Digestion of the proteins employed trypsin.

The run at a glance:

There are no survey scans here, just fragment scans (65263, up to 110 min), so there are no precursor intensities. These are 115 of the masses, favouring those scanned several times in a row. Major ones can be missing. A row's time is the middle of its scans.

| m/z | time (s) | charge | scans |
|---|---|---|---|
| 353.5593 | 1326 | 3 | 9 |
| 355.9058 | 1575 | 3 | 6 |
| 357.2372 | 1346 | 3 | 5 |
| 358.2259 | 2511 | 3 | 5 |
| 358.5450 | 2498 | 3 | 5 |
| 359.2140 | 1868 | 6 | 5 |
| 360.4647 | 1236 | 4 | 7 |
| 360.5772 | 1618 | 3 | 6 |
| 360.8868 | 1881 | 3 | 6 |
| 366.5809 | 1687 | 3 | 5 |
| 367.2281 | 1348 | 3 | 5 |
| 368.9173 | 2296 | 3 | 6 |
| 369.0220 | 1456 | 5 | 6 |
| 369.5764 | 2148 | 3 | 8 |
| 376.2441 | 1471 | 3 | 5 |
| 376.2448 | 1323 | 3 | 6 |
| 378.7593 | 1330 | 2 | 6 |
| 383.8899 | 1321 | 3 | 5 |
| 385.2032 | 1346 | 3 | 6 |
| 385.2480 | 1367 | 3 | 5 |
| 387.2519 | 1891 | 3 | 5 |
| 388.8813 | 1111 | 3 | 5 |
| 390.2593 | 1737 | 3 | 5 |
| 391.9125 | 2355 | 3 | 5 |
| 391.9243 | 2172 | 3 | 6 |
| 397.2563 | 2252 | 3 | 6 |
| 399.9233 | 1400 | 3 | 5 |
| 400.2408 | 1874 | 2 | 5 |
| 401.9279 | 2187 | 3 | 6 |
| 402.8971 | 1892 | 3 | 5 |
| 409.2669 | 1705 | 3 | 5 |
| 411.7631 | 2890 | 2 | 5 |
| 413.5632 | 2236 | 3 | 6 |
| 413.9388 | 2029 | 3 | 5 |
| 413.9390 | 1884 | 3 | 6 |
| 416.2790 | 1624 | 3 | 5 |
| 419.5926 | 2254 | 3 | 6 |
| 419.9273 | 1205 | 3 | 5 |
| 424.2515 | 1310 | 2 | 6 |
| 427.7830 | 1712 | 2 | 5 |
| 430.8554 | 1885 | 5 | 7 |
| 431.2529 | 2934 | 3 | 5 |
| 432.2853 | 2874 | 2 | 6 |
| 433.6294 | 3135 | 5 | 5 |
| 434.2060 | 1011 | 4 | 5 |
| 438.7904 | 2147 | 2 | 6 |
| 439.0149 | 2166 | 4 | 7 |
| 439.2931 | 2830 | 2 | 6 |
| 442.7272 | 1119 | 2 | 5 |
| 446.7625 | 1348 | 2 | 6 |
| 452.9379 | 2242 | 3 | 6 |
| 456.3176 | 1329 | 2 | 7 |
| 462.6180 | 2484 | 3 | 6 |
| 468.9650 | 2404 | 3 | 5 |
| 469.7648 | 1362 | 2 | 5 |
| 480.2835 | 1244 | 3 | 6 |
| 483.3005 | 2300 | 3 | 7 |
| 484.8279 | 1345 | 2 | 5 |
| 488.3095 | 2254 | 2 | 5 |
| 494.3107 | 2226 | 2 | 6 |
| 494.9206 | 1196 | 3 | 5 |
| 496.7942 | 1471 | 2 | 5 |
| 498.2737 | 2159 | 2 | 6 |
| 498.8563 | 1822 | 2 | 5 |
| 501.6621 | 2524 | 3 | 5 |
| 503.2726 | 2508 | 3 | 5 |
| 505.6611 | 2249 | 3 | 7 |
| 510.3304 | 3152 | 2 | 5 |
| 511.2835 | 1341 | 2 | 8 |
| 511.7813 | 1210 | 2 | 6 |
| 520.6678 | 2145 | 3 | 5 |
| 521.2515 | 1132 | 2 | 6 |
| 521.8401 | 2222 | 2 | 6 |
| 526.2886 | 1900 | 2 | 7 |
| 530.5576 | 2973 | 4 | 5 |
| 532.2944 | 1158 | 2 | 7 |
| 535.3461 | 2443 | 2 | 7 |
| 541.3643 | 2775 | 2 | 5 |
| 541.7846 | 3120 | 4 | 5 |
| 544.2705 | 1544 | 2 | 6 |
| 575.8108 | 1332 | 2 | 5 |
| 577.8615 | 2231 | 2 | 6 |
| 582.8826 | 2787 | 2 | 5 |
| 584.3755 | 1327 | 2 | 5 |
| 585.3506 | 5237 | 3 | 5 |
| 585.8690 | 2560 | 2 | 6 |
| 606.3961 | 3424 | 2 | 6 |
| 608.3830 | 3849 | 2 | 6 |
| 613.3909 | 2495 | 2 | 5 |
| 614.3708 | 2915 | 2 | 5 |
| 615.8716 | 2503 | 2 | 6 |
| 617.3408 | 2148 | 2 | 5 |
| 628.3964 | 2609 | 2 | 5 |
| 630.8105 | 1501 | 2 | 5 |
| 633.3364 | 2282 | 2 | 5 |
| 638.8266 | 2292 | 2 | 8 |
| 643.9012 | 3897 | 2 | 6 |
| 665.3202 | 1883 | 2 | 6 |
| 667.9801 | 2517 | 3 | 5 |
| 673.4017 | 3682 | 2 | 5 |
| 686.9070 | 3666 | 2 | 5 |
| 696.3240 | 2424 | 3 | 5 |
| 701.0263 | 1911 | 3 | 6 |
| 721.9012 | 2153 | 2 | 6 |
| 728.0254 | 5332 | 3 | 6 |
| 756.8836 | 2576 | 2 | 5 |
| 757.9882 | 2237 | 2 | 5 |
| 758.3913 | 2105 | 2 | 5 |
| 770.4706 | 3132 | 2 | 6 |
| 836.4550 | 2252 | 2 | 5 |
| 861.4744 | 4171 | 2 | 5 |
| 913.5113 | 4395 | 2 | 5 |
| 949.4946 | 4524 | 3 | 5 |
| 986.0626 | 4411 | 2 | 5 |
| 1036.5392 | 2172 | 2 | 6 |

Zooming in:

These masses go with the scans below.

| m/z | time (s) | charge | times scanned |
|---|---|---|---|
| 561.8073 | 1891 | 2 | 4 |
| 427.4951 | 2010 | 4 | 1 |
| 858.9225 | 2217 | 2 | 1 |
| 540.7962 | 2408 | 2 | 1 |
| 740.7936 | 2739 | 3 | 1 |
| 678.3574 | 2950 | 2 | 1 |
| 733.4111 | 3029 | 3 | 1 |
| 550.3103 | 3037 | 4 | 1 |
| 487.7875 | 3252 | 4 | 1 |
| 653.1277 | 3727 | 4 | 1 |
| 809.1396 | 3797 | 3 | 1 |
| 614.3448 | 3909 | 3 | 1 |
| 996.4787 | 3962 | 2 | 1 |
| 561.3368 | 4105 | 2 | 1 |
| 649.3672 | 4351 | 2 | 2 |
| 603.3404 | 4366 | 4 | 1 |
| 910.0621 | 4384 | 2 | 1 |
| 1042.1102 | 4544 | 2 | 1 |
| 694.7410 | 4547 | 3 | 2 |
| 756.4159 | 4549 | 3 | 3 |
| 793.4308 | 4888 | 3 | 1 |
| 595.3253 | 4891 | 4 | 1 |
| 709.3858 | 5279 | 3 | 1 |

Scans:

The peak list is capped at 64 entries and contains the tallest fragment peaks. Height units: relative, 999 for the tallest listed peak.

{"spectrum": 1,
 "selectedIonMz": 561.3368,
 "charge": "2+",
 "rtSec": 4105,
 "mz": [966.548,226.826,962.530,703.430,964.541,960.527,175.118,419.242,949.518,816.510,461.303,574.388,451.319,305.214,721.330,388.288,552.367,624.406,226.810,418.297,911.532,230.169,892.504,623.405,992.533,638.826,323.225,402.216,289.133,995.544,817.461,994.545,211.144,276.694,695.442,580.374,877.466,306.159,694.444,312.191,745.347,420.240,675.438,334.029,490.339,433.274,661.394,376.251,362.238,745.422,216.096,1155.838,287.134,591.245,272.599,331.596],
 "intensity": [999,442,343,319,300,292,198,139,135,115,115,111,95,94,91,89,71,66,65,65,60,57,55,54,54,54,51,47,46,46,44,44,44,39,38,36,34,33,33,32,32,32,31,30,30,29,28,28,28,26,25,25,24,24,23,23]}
Interpretation: [TMTpro]-GVIELMR [70%]; else [TMTpro]-VGIELMR [10%]; else another sequence or form [20%]
More than one sequence is compatible with the scan.
Peak labels (first sequence):
ion	m/z
y(1)	175.12
y(2)-NH3	289.13
tag ion	305.21
y(2)	306.16
b(1)	362.24
y(3)-NH3	402.22
y(3)	419.24
b(2)	461.30
b(3)	574.39
a(4)	675.44
b(4)	703.43
b(5)	816.51

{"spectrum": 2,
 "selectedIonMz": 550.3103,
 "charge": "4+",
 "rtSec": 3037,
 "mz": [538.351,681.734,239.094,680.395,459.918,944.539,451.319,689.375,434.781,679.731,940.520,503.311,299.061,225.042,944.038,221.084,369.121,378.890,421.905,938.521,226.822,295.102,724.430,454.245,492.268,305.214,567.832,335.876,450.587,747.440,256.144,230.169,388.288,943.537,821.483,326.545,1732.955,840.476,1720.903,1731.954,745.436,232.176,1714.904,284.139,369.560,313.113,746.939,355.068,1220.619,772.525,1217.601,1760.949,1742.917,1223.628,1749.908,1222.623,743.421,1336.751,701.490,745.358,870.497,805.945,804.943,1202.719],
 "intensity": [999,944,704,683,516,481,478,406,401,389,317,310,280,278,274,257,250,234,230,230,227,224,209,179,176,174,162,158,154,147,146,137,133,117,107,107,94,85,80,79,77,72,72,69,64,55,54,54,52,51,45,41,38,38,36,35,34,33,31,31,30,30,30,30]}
Interpretation: [TMTpro]-MK[TMTpro]HEENPWSK[TMTpro] [99%]
Peak labels:
ion	m/z
tag ion	305.21
b(3)^3	335.88
b(4)^3	378.89
b(5)^3	421.91
b(2)^2	434.78
y(1)	451.32
b(6)^3	459.92
b(7)^3	492.27
b(3)^2	503.31
y(2)	538.35
b(4)^2	567.83
b(6)^2	689.38
y(3)	724.43
y(4)	821.48

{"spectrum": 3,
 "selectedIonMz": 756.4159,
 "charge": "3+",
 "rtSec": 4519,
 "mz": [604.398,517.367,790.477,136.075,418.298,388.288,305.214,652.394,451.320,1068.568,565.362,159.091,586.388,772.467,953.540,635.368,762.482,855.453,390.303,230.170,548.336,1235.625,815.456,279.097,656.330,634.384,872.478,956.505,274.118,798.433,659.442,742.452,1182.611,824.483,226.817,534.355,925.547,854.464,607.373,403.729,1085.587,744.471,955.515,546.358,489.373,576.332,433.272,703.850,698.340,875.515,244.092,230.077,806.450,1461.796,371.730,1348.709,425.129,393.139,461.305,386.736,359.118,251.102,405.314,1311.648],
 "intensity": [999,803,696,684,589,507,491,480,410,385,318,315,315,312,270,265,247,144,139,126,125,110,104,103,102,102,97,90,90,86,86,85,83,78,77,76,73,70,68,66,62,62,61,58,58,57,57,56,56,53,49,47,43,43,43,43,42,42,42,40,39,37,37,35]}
Interpretation: [TMTpro]-QLLTDNMDILHAM[Oxidation]K[TMTpro] [90%]
Peak labels:
ion	m/z
tag ion	305.21
y(4)-CH4SO^2	371.73
y(4)^2	403.73
b(1)	433.27
y(1)	451.32
y(2)-CH4SO	534.36
b(2)	546.36
b(3)	659.44
y(4)-CH4SO	742.45
y(4)	806.45
b(5)	875.52
b(8)	1235.63
b(9)	1348.71
b(10)	1461.80

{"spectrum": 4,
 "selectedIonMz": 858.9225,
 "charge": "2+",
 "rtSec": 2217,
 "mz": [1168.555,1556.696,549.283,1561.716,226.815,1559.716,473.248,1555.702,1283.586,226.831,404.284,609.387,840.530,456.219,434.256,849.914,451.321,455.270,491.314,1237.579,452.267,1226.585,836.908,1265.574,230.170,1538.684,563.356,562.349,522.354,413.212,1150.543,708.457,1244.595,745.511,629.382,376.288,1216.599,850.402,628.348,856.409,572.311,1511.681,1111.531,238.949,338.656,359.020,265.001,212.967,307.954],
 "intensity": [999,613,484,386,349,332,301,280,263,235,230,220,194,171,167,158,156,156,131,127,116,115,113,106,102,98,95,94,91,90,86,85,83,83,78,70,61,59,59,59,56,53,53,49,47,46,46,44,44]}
Interpretation: [TMTpro]-EN[Deamidated]GSYSTTVPNSR [99%]
Peak labels:
ion	m/z
b(1)	434.26
y(4)-NH3	456.22
y(4)	473.25
b(2)	549.28
y(5)	572.31
parent-H2O^2	849.91
parent-NH3^2	850.40
b(5)	856.41
y(10)	1111.53
y(11)-H2O	1150.54
y(11)	1168.56
a(9)	1216.60
b(9)-H2O	1226.59
b(9)	1244.60
y(12)-H2O	1265.57
y(12)	1283.59

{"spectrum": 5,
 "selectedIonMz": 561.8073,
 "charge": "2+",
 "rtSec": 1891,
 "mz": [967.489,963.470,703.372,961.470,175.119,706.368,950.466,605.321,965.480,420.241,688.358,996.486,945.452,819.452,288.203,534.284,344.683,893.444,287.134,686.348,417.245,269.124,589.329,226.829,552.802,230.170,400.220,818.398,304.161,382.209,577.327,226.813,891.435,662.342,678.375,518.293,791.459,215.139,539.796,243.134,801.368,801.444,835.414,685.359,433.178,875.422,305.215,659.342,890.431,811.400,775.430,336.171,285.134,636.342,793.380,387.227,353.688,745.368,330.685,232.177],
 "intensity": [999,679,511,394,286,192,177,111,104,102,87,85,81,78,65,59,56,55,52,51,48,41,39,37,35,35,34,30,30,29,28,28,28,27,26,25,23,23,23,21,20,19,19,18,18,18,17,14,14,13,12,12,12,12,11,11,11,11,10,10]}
Interpretation: [TMTpro]-DNATLER [99%]
Peak labels:
ion	m/z
y(1)	175.12
y(2)-NH3	287.13
y(2)	304.16
tag ion	305.22
y(3)-NH3	400.22
y(3)	417.25
b(1)	420.24
y(4)	518.29
b(2)	534.28
parent-H2O^2	552.80
a(3)	577.33
y(5)	589.33
b(3)	605.32
a(4)	678.38
y(6)-H2O	685.36
y(6)-NH3	686.35
b(4)-H2O	688.36
y(6)	703.37
b(4)	706.37
a(5)	791.46
b(5)-H2O	801.44
b(5)	819.45

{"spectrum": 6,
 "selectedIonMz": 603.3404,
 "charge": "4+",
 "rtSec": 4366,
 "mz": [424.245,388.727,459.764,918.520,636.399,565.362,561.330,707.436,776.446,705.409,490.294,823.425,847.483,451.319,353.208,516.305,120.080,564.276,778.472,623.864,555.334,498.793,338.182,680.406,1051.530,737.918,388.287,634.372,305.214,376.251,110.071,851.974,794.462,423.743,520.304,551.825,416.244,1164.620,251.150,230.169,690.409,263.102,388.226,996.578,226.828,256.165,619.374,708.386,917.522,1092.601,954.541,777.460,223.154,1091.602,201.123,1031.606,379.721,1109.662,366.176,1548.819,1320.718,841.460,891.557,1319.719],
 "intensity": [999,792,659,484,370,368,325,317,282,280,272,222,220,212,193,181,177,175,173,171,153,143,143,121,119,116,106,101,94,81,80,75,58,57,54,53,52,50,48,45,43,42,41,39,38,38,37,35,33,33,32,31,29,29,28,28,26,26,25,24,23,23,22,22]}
Interpretation: [TMTpro]-ANAFDIDLHIK[TMTpro]PEYR [99%]
Peak labels:
ion	m/z
Imm-H	110.07
Imm-F	120.08
tag ion	305.21
y(2)	338.18
int. DLH	366.18
b(1)	376.25
y(7)^3	416.24
b(2)	490.29
y(5)^2	498.79
y(6)^2	555.33
b(3)	561.33
y(4)	564.28
y(7)^2	623.86
y(8)^2	680.41
y(9)^2	737.92
y(10)^2	794.46
b(5)	823.43
y(11)^2	851.97
y(5)	996.58
b(7)	1051.53
y(6)	1109.66
b(8)	1164.62
Another precursor seems to contribute: [TMTpro]-TLDAAAALAAANK[TMTpro]/3 at m/z 603.70, with y(1) 451.32, y(2) 565.36, b(3) 634.37, y(3) 636.40, b(4) 705.41, y(4) 707.44, b(5) 776.45, y(5) 778.47, b(6) 847.48, y(6) 891.56, b(7) 918.52, b(8) 1031.61

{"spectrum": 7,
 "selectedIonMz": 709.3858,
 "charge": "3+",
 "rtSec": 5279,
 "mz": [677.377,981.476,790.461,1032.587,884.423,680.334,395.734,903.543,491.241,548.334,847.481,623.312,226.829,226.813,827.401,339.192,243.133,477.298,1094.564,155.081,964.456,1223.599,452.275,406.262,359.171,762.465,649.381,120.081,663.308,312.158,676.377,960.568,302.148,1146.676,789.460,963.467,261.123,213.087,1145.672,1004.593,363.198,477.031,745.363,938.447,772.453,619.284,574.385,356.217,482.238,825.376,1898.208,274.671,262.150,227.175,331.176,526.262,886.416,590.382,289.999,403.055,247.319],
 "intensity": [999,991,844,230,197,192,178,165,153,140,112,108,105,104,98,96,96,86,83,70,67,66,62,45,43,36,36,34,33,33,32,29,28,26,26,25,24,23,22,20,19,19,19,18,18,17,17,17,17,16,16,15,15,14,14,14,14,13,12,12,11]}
Interpretation: [TMTpro]-TAAELLELPGFGPYTSR [99%]
Peak labels:
ion	m/z
Imm-F	120.08
int. PG	155.08
int. LL	227.18
int. EL	243.13
int. PY	261.12
y(2)	262.15
int. PGF	302.15
y(5)^2	312.16
int. ELL	356.22
int. PGFG	359.17
y(3)	363.20
b(1)	406.26
b(2)	477.30
y(9)-H2O^2	482.24
y(9)^2	491.24
y(4)	526.26
b(3)	548.33
int. PGFGPY	619.28
y(5)	623.31
a(4)	649.38
y(6)-NH3	663.31
b(4)	677.38
y(6)	680.33
a(5)	762.47
b(5)-H2O	772.45
b(5)	790.46
y(7)	827.40
y(8)	884.42
b(6)	903.54
y(9)-H2O	963.47
y(9)-NH3	964.46
y(9)	981.48
a(7)	1004.59
b(7)	1032.59
y(10)	1094.56
b(8)	1145.67
b(8)+i	1146.68
y(11)	1223.60

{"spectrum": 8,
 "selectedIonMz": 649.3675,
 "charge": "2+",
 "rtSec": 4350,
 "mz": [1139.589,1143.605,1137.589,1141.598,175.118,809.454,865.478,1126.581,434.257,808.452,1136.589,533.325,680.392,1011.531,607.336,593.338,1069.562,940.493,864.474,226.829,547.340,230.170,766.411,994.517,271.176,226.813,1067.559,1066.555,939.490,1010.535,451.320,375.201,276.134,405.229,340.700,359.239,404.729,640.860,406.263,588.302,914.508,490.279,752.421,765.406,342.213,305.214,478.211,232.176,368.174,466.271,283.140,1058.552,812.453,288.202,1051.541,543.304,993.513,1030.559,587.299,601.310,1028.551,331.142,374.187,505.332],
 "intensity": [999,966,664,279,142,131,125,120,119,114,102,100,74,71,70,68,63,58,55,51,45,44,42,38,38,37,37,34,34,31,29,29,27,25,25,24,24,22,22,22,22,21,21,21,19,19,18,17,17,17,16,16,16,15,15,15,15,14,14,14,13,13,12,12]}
Interpretation: [TMTpro]-EVFQMALR [99%]
Peak labels:
ion	m/z
y(1)	175.12
y(2)-NH3	271.18
y(2)	288.20
tag ion	305.21
y(3)-NH3	342.21
y(3)	359.24
a(1)	406.26
b(1)	434.26
y(4)	490.28
a(2)	505.33
b(2)	533.33
y(5)-NH3	601.31
b(3)	680.39
y(6)	765.41
b(4)	808.45
y(7)	864.47
b(5)	939.49
b(6)	1010.54

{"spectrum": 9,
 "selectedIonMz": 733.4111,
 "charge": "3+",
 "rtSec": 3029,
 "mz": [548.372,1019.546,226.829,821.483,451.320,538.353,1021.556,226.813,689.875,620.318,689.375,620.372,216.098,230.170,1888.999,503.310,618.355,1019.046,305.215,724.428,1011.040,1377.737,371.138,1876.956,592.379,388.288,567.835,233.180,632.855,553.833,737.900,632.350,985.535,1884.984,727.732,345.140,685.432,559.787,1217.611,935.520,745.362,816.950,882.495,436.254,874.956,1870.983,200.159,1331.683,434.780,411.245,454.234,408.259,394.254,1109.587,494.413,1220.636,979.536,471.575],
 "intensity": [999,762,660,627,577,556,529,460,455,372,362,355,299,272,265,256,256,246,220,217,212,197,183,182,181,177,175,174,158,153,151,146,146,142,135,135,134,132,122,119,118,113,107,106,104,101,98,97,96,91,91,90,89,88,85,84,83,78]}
The same neutral mass as scan 2, in a different charge state and at about the same time. Recurring here: scan 2's b(2)^2, b(3)^2, b(4)^2, b(6)^2, y(1), y(2), y(3) and y(4).
Interpretation: [TMTpro]-MK[TMTpro]HEENPWSK[TMTpro] [99%]
Peak labels:
ion	m/z
tag ion	305.22
a(1)	408.26
y(4)^2	411.25
b(2)^2	434.78
b(1)	436.25
y(1)	451.32
b(3)^2	503.31
y(2)	538.35
b(4)^2	567.84
b(5)^2	632.35
b(5)^2+i	632.86
b(6)^2	689.38
b(6)^2+i	689.88
y(3)	724.43
parent-NH3^3	727.73
b(7)^2	737.90
y(4)	821.48
y(5)	935.52
b(6)	1377.74

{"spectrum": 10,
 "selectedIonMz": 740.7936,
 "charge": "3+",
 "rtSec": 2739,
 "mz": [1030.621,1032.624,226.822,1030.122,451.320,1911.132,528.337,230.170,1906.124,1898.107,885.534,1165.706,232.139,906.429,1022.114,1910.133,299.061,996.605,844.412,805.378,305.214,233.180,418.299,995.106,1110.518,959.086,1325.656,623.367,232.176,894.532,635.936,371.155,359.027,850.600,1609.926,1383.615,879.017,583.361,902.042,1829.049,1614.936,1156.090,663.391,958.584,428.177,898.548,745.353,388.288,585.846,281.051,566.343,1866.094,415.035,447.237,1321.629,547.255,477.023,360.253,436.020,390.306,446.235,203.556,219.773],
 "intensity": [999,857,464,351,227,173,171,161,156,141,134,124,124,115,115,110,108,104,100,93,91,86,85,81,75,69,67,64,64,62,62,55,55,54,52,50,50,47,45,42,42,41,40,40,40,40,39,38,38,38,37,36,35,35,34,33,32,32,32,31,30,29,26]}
Interpretation: [TMTpro]-LK[TMTpro]AEDK[TMTpro]GDK[TMTpro] [99%]
Peak labels:
ion	m/z
tag ion	305.21
a(1)	390.31
b(1)	418.30
y(1)	451.32
y(4)^2	528.34
y(2)	566.34
b(5)^2	583.36
y(5)^2	585.85
y(3)	623.37
b(2)	850.60
b(8)^2	885.53
y(8)^2	902.04
b(5)	1165.71

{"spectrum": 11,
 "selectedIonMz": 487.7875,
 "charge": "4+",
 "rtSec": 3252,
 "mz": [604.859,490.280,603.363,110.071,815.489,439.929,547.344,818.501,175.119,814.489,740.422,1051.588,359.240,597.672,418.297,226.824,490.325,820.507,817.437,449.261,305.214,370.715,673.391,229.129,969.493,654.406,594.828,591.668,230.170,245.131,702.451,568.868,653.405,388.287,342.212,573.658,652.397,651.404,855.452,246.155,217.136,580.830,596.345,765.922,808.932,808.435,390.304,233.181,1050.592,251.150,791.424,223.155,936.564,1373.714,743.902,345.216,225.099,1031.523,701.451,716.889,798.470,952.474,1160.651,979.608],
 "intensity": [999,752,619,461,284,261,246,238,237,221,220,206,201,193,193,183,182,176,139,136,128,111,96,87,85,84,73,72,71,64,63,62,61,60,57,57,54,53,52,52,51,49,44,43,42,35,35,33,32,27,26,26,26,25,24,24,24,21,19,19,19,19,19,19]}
Interpretation: [TMTpro]-LEK[TMTpro]NDHLMLAR [99%]
Peak labels:
ion	m/z
Imm-H	110.07
y(1)	175.12
int. LM-CO	217.14
int. HL-CO	223.16
y(2)-NH3	229.13
int. LM	245.13
y(2)	246.16
int. HL	251.15
tag ion	305.21
y(3)-NH3	342.21
y(3)	359.24
y(6)^2	370.72
a(1)	390.30
b(1)	418.30
b(6)^3	449.26
y(4)	490.28
b(3)^2	490.33
b(2)	547.34
b(5)-NH3^2	596.35
y(5)	603.36
b(5)^2	604.86
b(6)^2	673.39
y(6)	740.42
y(10)^2	765.92
int. EK[TMTpro]ND	791.42
y(7)	855.45
y(8)-NH3	952.47
y(8)	969.49

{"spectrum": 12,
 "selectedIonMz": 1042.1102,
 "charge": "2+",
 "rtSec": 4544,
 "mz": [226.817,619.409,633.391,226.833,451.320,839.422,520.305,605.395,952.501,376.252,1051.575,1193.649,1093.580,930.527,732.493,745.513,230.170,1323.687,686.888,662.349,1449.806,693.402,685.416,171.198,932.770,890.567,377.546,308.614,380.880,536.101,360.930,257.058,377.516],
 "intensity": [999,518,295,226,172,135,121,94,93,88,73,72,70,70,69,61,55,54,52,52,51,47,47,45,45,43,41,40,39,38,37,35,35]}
Interpretation: [TMTpro]-ASGLPEAYVASLPAK[TMTpro] as its M+1 isotope [99%]
Peak labels:
ion	m/z
b(1)	376.25
y(1)	451.32
b(3)	520.31
a(4)	605.40
y(3)	619.41
b(4)	633.39
y(4)	732.49
y(6)	890.57
b(7)	930.53
b(8)	1093.58
y(11)	1449.81

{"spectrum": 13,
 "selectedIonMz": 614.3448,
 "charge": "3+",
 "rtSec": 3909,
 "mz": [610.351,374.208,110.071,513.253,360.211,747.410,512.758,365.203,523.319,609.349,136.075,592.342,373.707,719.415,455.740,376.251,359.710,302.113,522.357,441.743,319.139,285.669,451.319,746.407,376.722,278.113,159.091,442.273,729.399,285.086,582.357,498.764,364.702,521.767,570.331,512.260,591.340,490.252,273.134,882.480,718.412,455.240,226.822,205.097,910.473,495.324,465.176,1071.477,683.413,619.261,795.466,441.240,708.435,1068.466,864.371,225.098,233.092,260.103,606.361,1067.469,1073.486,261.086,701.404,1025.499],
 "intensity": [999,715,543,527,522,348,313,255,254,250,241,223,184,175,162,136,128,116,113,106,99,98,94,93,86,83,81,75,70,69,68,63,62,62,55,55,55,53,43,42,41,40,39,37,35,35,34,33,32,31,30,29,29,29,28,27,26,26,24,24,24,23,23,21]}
Interpretation: [TMTpro]-HQISFESWAK[TMTpro] [90%]
Peak labels:
ion	m/z
Imm-H	110.07
Imm-W	159.09
b(2)^2	285.67
b(4)-H2O^2	376.72
b(1)	442.27
y(1)	451.32
y(2)	522.36
b(2)	570.33
b(3)	683.41
y(3)	708.44
y(4)	795.47
Another precursor seems to contribute: [TMTpro]-AFSHYNW/2 at m/z 614.81, with y(1) 205.10, y(2) 319.14, b(2) 523.32, b(3) 610.35, y(4) 619.26, b(4) 747.41, b(5) 910.47

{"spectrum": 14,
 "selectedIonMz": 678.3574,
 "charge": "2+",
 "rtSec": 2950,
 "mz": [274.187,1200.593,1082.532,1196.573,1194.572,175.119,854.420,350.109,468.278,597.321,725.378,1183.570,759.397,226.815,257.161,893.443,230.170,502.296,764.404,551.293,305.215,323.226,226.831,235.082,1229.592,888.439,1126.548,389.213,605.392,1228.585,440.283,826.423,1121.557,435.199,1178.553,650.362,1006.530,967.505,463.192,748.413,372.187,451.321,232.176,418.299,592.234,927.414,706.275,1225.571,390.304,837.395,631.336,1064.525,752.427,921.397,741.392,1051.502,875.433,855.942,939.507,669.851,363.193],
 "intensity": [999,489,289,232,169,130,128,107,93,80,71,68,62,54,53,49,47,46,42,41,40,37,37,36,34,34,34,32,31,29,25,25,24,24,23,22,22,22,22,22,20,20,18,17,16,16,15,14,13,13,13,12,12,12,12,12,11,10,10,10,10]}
Interpretation: [TMTpro]-YEQEIDVR [99%]
Peak labels:
ion	m/z
y(1)	175.12
y(2)-NH3	257.16
y(2)	274.19
tag ion	305.22
y(3)-NH3	372.19
y(3)	389.21
a(1)	440.28
b(1)	468.28
y(4)	502.30
b(2)	597.32
y(5)	631.34
parent-NH3^2	669.85
b(3)	725.38
y(6)-H2O	741.39
y(6)	759.40
a(4)	826.42
b(4)-NH3	837.40
b(4)	854.42
y(7)	888.44
a(5)	939.51
b(5)	967.51
b(6)-H2O	1064.53
b(6)	1082.53

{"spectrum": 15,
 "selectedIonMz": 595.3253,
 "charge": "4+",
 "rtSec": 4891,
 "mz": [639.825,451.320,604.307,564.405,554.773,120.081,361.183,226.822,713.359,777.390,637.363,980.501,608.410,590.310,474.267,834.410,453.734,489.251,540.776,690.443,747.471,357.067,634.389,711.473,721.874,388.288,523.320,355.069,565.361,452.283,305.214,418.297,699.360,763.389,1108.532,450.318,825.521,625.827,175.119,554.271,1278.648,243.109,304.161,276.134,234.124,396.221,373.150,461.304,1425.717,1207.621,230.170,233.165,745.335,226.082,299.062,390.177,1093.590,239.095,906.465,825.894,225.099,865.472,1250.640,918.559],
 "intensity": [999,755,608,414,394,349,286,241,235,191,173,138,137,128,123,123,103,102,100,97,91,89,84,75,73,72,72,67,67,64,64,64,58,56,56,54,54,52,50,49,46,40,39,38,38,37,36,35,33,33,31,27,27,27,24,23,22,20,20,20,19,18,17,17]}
Interpretation: [TMTpro]-SRQDDAMVAFQNFIK[TMTpro] [99%]
Peak labels:
ion	m/z
Imm-F	120.08
int. QN	243.11
int. FQ	276.13
tag ion	305.21
int. FQN	390.18
b(4)^2	396.22
y(1)	451.32
b(5)^2	453.73
b(6)^2	489.25
b(7)^2	554.77
y(2)	564.41
b(8)^2	604.31
b(9)^2	639.83
y(3)	711.47
b(10)^2	713.36
b(11)^2	777.39
y(4)	825.52
b(12)-NH3^2	825.89
b(12)^2	834.41
b(5)	906.47
b(7)	1108.53
b(9)	1278.65
b(10)	1425.72

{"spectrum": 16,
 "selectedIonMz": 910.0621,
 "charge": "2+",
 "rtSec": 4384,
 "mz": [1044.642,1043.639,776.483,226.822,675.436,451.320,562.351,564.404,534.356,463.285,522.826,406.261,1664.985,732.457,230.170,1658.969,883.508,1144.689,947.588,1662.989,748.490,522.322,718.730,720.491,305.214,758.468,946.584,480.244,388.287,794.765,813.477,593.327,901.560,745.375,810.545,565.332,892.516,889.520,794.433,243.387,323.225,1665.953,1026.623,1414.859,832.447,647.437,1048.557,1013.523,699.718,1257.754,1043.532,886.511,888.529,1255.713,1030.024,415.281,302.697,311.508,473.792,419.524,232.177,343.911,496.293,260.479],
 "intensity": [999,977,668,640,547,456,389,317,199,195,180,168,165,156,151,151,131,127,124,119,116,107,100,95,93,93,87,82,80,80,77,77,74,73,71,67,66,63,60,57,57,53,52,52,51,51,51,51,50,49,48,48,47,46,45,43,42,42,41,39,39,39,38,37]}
Interpretation: [TMTpro]-TGVLTPPEGVLK[TMTpro] [99%]
Peak labels:
ion	m/z
tag ion	305.21
b(1)	406.26
y(1)	451.32
b(2)	463.29
y(6)^2	473.79
int. PPEGV	480.24
y(7)^2	522.32
a(3)	534.36
b(3)	562.35
y(2)	564.40
int. PPEGVL	593.33
a(4)	647.44
b(4)	675.44
y(4)	720.49
a(5)	748.49
b(5)-H2O	758.47
b(5)	776.48
parent-NH3^2	901.56
y(6)	946.58
y(7)-NH3	1026.62
y(7)	1043.64
y(7)+i	1044.64
y(8)	1144.69
b(10)	1255.71
y(9)	1257.75

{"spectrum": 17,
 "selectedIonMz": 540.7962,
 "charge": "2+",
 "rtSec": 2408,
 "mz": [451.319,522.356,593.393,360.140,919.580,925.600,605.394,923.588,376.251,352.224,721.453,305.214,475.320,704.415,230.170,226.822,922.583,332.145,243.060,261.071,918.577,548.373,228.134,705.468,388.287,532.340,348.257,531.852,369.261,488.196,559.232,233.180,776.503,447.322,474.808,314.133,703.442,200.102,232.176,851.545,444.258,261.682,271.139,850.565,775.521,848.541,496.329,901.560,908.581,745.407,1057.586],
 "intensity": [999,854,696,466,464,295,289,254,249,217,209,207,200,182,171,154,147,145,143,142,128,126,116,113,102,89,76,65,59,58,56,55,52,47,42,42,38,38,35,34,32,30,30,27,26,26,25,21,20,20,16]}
Interpretation: EETQAAK[TMTpro] [85%]; else another sequence or form [15%]
Peak labels:
ion	m/z
int. QA	200.10
int. QAA	271.14
tag ion	305.21
a(3)	332.15
b(3)	360.14
y(1)	451.32
b(4)	488.20
y(2)	522.36
b(5)	559.23
y(3)	593.39
y(4)-H2O	703.44
y(4)	721.45

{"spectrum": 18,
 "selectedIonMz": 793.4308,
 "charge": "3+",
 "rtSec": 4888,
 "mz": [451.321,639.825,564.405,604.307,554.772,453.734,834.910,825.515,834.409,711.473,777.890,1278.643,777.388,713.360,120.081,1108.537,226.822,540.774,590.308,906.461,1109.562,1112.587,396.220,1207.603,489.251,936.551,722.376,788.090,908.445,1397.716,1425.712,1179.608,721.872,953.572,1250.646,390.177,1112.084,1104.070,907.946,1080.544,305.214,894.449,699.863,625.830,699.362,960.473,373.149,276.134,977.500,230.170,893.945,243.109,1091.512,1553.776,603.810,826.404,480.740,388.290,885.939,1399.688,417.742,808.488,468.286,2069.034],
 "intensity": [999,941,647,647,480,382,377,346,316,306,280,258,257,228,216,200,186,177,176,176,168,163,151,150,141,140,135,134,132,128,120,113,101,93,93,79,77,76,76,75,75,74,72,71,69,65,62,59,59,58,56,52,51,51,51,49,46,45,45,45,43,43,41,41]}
Same neutral mass as scan 15, in a different charge state and at about the same time. Shared peaks include scan 15's b(10), b(10)^2, b(11)^2, b(12)^2, y(1), y(2), y(3) and y(4).
Interpretation: [TMTpro]-SRQDDAMVAFQNFIK[TMTpro] [99%]
Peak labels:
ion	m/z
Imm-F	120.08
int. QN	243.11
int. FQ	276.13
tag ion	305.21
int. FQN	390.18
b(4)^2	396.22
y(1)	451.32
b(5)^2	453.73
b(6)-NH3^2	480.74
b(6)^2	489.25
b(7)^2	554.77
y(2)	564.41
b(8)^2	604.31
b(9)^2	639.83
y(3)	711.47
b(10)^2	713.36
b(11)^2	777.39
b(11)^2+i	777.89
y(4)-NH3	808.49
y(4)	825.52
b(12)^2	834.41
b(12)^2+i	834.91
b(5)	906.46
b(13)^2	907.95
b(13)^2+i	908.45
y(5)-NH3	936.55
y(5)	953.57
b(6)-NH3	960.47
b(6)	977.50
a(7)	1080.54
b(7)-NH3	1091.51
b(7)	1108.54
a(8)	1179.61
b(8)	1207.60
a(9)	1250.65
b(9)	1278.64
a(10)	1397.72
b(10)	1425.71
b(11)	1553.78

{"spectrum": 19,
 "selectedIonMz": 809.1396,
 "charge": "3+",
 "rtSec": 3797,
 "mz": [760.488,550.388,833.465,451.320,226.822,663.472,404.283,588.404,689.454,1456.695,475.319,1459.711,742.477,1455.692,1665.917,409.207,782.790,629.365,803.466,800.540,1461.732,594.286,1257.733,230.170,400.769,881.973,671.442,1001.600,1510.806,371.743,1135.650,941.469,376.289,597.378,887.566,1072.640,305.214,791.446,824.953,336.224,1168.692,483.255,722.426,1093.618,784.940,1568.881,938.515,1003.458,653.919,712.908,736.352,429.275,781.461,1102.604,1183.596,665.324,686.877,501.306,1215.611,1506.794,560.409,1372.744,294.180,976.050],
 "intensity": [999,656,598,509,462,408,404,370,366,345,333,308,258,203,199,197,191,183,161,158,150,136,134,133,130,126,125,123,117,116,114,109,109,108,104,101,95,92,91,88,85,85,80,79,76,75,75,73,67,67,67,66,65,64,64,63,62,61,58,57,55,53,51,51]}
Interpretation: [TMTpro]-VAITAPPVDGQANSHLVK[TMTpro] [99%]
Peak labels:
ion	m/z
int. PPV	294.18
tag ion	305.21
a(1)	376.29
y(4)^2	400.77
b(1)	404.28
int. PPVD	409.21
y(1)	451.32
b(2)	475.32
y(6)^2	501.31
y(2)	550.39
a(3)	560.41
b(3)	588.40
int. PPVDGQ	594.29
y(9)^2	629.37
y(3)	663.47
b(4)-H2O	671.44
y(10)^2	686.88
b(4)	689.45
b(5)-H2O	742.48
b(5)	760.49
y(12)^2	784.94
parent-NH3^3	803.47
y(13)-NH3^2	824.95
y(13)^2	833.47
b(15)^2	881.97
y(5)	887.57
b(16)^2	938.52
y(16)^2	976.05
y(6)	1001.60
y(7)	1072.64
b(9)	1168.69
y(9)	1257.73
y(10)	1372.74
y(12)	1568.88
y(13)	1665.92

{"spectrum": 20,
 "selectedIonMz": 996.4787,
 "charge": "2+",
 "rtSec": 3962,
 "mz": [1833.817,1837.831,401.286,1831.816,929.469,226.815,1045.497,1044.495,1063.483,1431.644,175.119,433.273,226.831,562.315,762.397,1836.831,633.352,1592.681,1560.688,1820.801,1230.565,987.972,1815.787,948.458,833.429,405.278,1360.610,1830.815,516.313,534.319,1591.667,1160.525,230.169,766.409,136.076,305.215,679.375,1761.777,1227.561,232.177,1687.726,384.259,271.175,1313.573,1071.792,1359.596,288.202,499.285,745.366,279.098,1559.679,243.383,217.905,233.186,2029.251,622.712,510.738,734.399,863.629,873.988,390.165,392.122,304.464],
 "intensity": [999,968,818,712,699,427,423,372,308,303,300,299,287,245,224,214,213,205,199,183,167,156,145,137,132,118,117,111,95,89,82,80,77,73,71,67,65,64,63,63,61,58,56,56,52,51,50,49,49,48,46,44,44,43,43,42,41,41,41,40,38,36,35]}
Interpretation: [TMTpro]-QEAEADDYSYDLLR [99%]
Peak labels:
ion	m/z
Imm-Y	136.08
y(1)	175.12
y(2)-NH3	271.18
int. DY	279.10
y(2)	288.20
tag ion	305.22
y(3)-NH3	384.26
y(3)	401.29
a(1)	405.28
b(1)	433.27
y(4)-NH3	499.29
y(4)	516.31
a(2)	534.32
b(2)	562.32
b(3)	633.35
y(5)	679.38
a(4)	734.40
b(4)-NH3	745.37
b(4)	762.40
y(6)	766.41
b(5)	833.43
y(7)	929.47
b(6)	948.46
parent-NH3^2	987.97
y(8)	1044.50
y(8)+i	1045.50
b(7)	1063.48
y(10)	1230.57
b(9)	1313.57
y(11)	1359.60
y(13)	1559.68
b(11)	1591.67
b(12)-NH3	1687.73

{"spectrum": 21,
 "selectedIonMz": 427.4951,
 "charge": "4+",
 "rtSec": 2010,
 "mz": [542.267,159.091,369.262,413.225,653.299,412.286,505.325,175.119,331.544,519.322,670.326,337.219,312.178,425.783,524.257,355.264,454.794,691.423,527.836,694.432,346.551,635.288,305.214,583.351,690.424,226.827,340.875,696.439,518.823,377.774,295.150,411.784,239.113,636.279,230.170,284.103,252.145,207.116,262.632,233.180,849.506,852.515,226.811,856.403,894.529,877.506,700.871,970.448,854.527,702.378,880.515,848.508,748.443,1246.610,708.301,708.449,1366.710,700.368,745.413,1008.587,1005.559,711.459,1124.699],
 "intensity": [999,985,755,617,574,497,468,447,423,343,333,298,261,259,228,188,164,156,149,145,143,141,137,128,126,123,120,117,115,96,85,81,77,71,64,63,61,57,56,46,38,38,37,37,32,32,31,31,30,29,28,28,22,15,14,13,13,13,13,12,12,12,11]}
Interpretation: [TMTpro]-K[TMTpro]NWQETHR [99%]
Peak labels:
ion	m/z
Imm-W	159.09
y(1)	175.12
y(3)^2	207.12
int. TH	239.11
y(4)-H2O^2	262.63
y(2)-NH3	295.15
tag ion	305.21
y(2)	312.18
b(1)^2	369.26
y(3)	413.23
b(3)^2	519.32
y(4)-H2O	524.26
y(4)	542.27
b(4)^2	583.35
y(5)-NH3	653.30
y(5)	670.33
y(6)	856.40
y(7)	970.45

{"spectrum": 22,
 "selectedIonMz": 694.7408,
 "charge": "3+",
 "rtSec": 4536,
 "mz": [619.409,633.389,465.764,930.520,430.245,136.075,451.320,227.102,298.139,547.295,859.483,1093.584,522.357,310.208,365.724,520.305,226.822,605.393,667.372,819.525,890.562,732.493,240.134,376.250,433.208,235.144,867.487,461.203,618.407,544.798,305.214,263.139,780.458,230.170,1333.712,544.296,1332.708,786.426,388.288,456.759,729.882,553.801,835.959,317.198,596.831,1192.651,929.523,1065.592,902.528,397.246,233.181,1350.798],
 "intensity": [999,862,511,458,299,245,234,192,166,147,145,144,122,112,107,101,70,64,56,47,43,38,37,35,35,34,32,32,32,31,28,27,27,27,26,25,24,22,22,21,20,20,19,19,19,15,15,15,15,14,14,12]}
Interpretation: [TMTpro]-ASGLPEAYVASLPAK[TMTpro] [99%]
Peak labels:
ion	m/z
Imm-Y	136.08
int. PE	227.10
int. YV-CO	235.14
int. YV	263.14
int. PEA	298.14
tag ion	305.21
y(3)^2	310.21
b(1)	376.25
y(1)	451.32
int. PEAY	461.20
b(3)	520.31
y(2)	522.36
a(4)	605.39
y(3)	619.41
b(4)	633.39
y(4)	732.49
y(5)	819.53
b(6)	859.48
y(6)	890.56
a(7)	902.53
b(7)	930.52
a(8)	1065.59
b(8)	1093.58
b(9)	1192.65
b(11)-H2O	1332.71
b(11)-H2O+i	1333.71

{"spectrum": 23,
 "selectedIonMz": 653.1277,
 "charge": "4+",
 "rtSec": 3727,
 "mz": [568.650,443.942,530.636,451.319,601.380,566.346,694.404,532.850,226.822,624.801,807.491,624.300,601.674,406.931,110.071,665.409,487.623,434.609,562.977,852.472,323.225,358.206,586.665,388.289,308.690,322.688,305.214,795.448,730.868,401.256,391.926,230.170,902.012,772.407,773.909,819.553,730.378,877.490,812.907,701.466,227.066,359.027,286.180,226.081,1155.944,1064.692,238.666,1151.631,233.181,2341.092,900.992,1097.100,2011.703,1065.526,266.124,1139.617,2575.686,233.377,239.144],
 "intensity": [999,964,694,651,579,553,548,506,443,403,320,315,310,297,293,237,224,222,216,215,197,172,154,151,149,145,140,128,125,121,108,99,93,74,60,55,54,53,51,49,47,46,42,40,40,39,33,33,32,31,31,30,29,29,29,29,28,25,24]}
Interpretation: [TMTpro]-LVK[TMTpro]DHQMENVLQDK[TMTpro] [99%]
Peak labels:
ion	m/z
Imm-H	110.07
int. HQ	266.12
tag ion	305.21
b(5)^3	401.26
b(6)^3	443.94
y(1)	451.32
b(7)^3	487.62
b(8)^3	530.64
b(4)^2	532.85
y(2)	566.35
b(9)^3	568.65
b(5)^2	601.38
b(10)^3	601.67
b(6)^2	665.41
y(3)	694.40
b(8)^2	795.45
y(4)	807.49
b(9)^2	852.47
b(10)^2	902.01
b(4)	1064.69

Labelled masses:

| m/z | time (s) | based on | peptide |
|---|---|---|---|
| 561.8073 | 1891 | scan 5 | [TMTpro]-DNATLER |
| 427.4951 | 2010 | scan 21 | [TMTpro]-K[TMTpro]NWQETHR |
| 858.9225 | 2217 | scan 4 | [TMTpro]-EN[Deamidated]GSYSTTVPNSR |
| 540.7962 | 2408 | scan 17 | EETQAAK[TMTpro] |
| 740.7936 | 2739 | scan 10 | [TMTpro]-LK[TMTpro]AEDK[TMTpro]GDK[TMTpro] |
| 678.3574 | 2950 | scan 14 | [TMTpro]-YEQEIDVR |
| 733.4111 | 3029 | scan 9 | [TMTpro]-MK[TMTpro]HEENPWSK[TMTpro] |
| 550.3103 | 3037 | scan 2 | [TMTpro]-MK[TMTpro]HEENPWSK[TMTpro] |
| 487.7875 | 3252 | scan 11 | [TMTpro]-LEK[TMTpro]NDHLMLAR |
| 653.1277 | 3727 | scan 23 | [TMTpro]-LVK[TMTpro]DHQMENVLQDK[TMTpro] |
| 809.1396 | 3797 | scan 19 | [TMTpro]-VAITAPPVDGQANSHLVK[TMTpro] |
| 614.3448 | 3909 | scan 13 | [TMTpro]-HQISFESWAK[TMTpro] |
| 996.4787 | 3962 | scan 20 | [TMTpro]-QEAEADDYSYDLLR |
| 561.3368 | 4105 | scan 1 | [TMTpro]-GVIELMR (uncertain) |
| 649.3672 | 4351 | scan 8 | [TMTpro]-EVFQMALR |
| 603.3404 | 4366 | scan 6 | [TMTpro]-ANAFDIDLHIK[TMTpro]PEYR |
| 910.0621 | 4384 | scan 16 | [TMTpro]-TGVLTPPEGVLK[TMTpro] |
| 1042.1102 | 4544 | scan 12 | [TMTpro]-ASGLPEAYVASLPAK[TMTpro] as its M+1 isotope |
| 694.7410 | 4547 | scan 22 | [TMTpro]-ASGLPEAYVASLPAK[TMTpro] |
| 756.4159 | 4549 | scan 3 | [TMTpro]-QLLTDNMDILHAM[Oxidation]K[TMTpro] |
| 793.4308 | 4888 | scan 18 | [TMTpro]-SRQDDAMVAFQNFIK[TMTpro] |
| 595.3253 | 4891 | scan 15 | [TMTpro]-SRQDDAMVAFQNFIK[TMTpro] |
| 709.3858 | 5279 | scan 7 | [TMTpro]-TAAELLELPGFGPYTSR |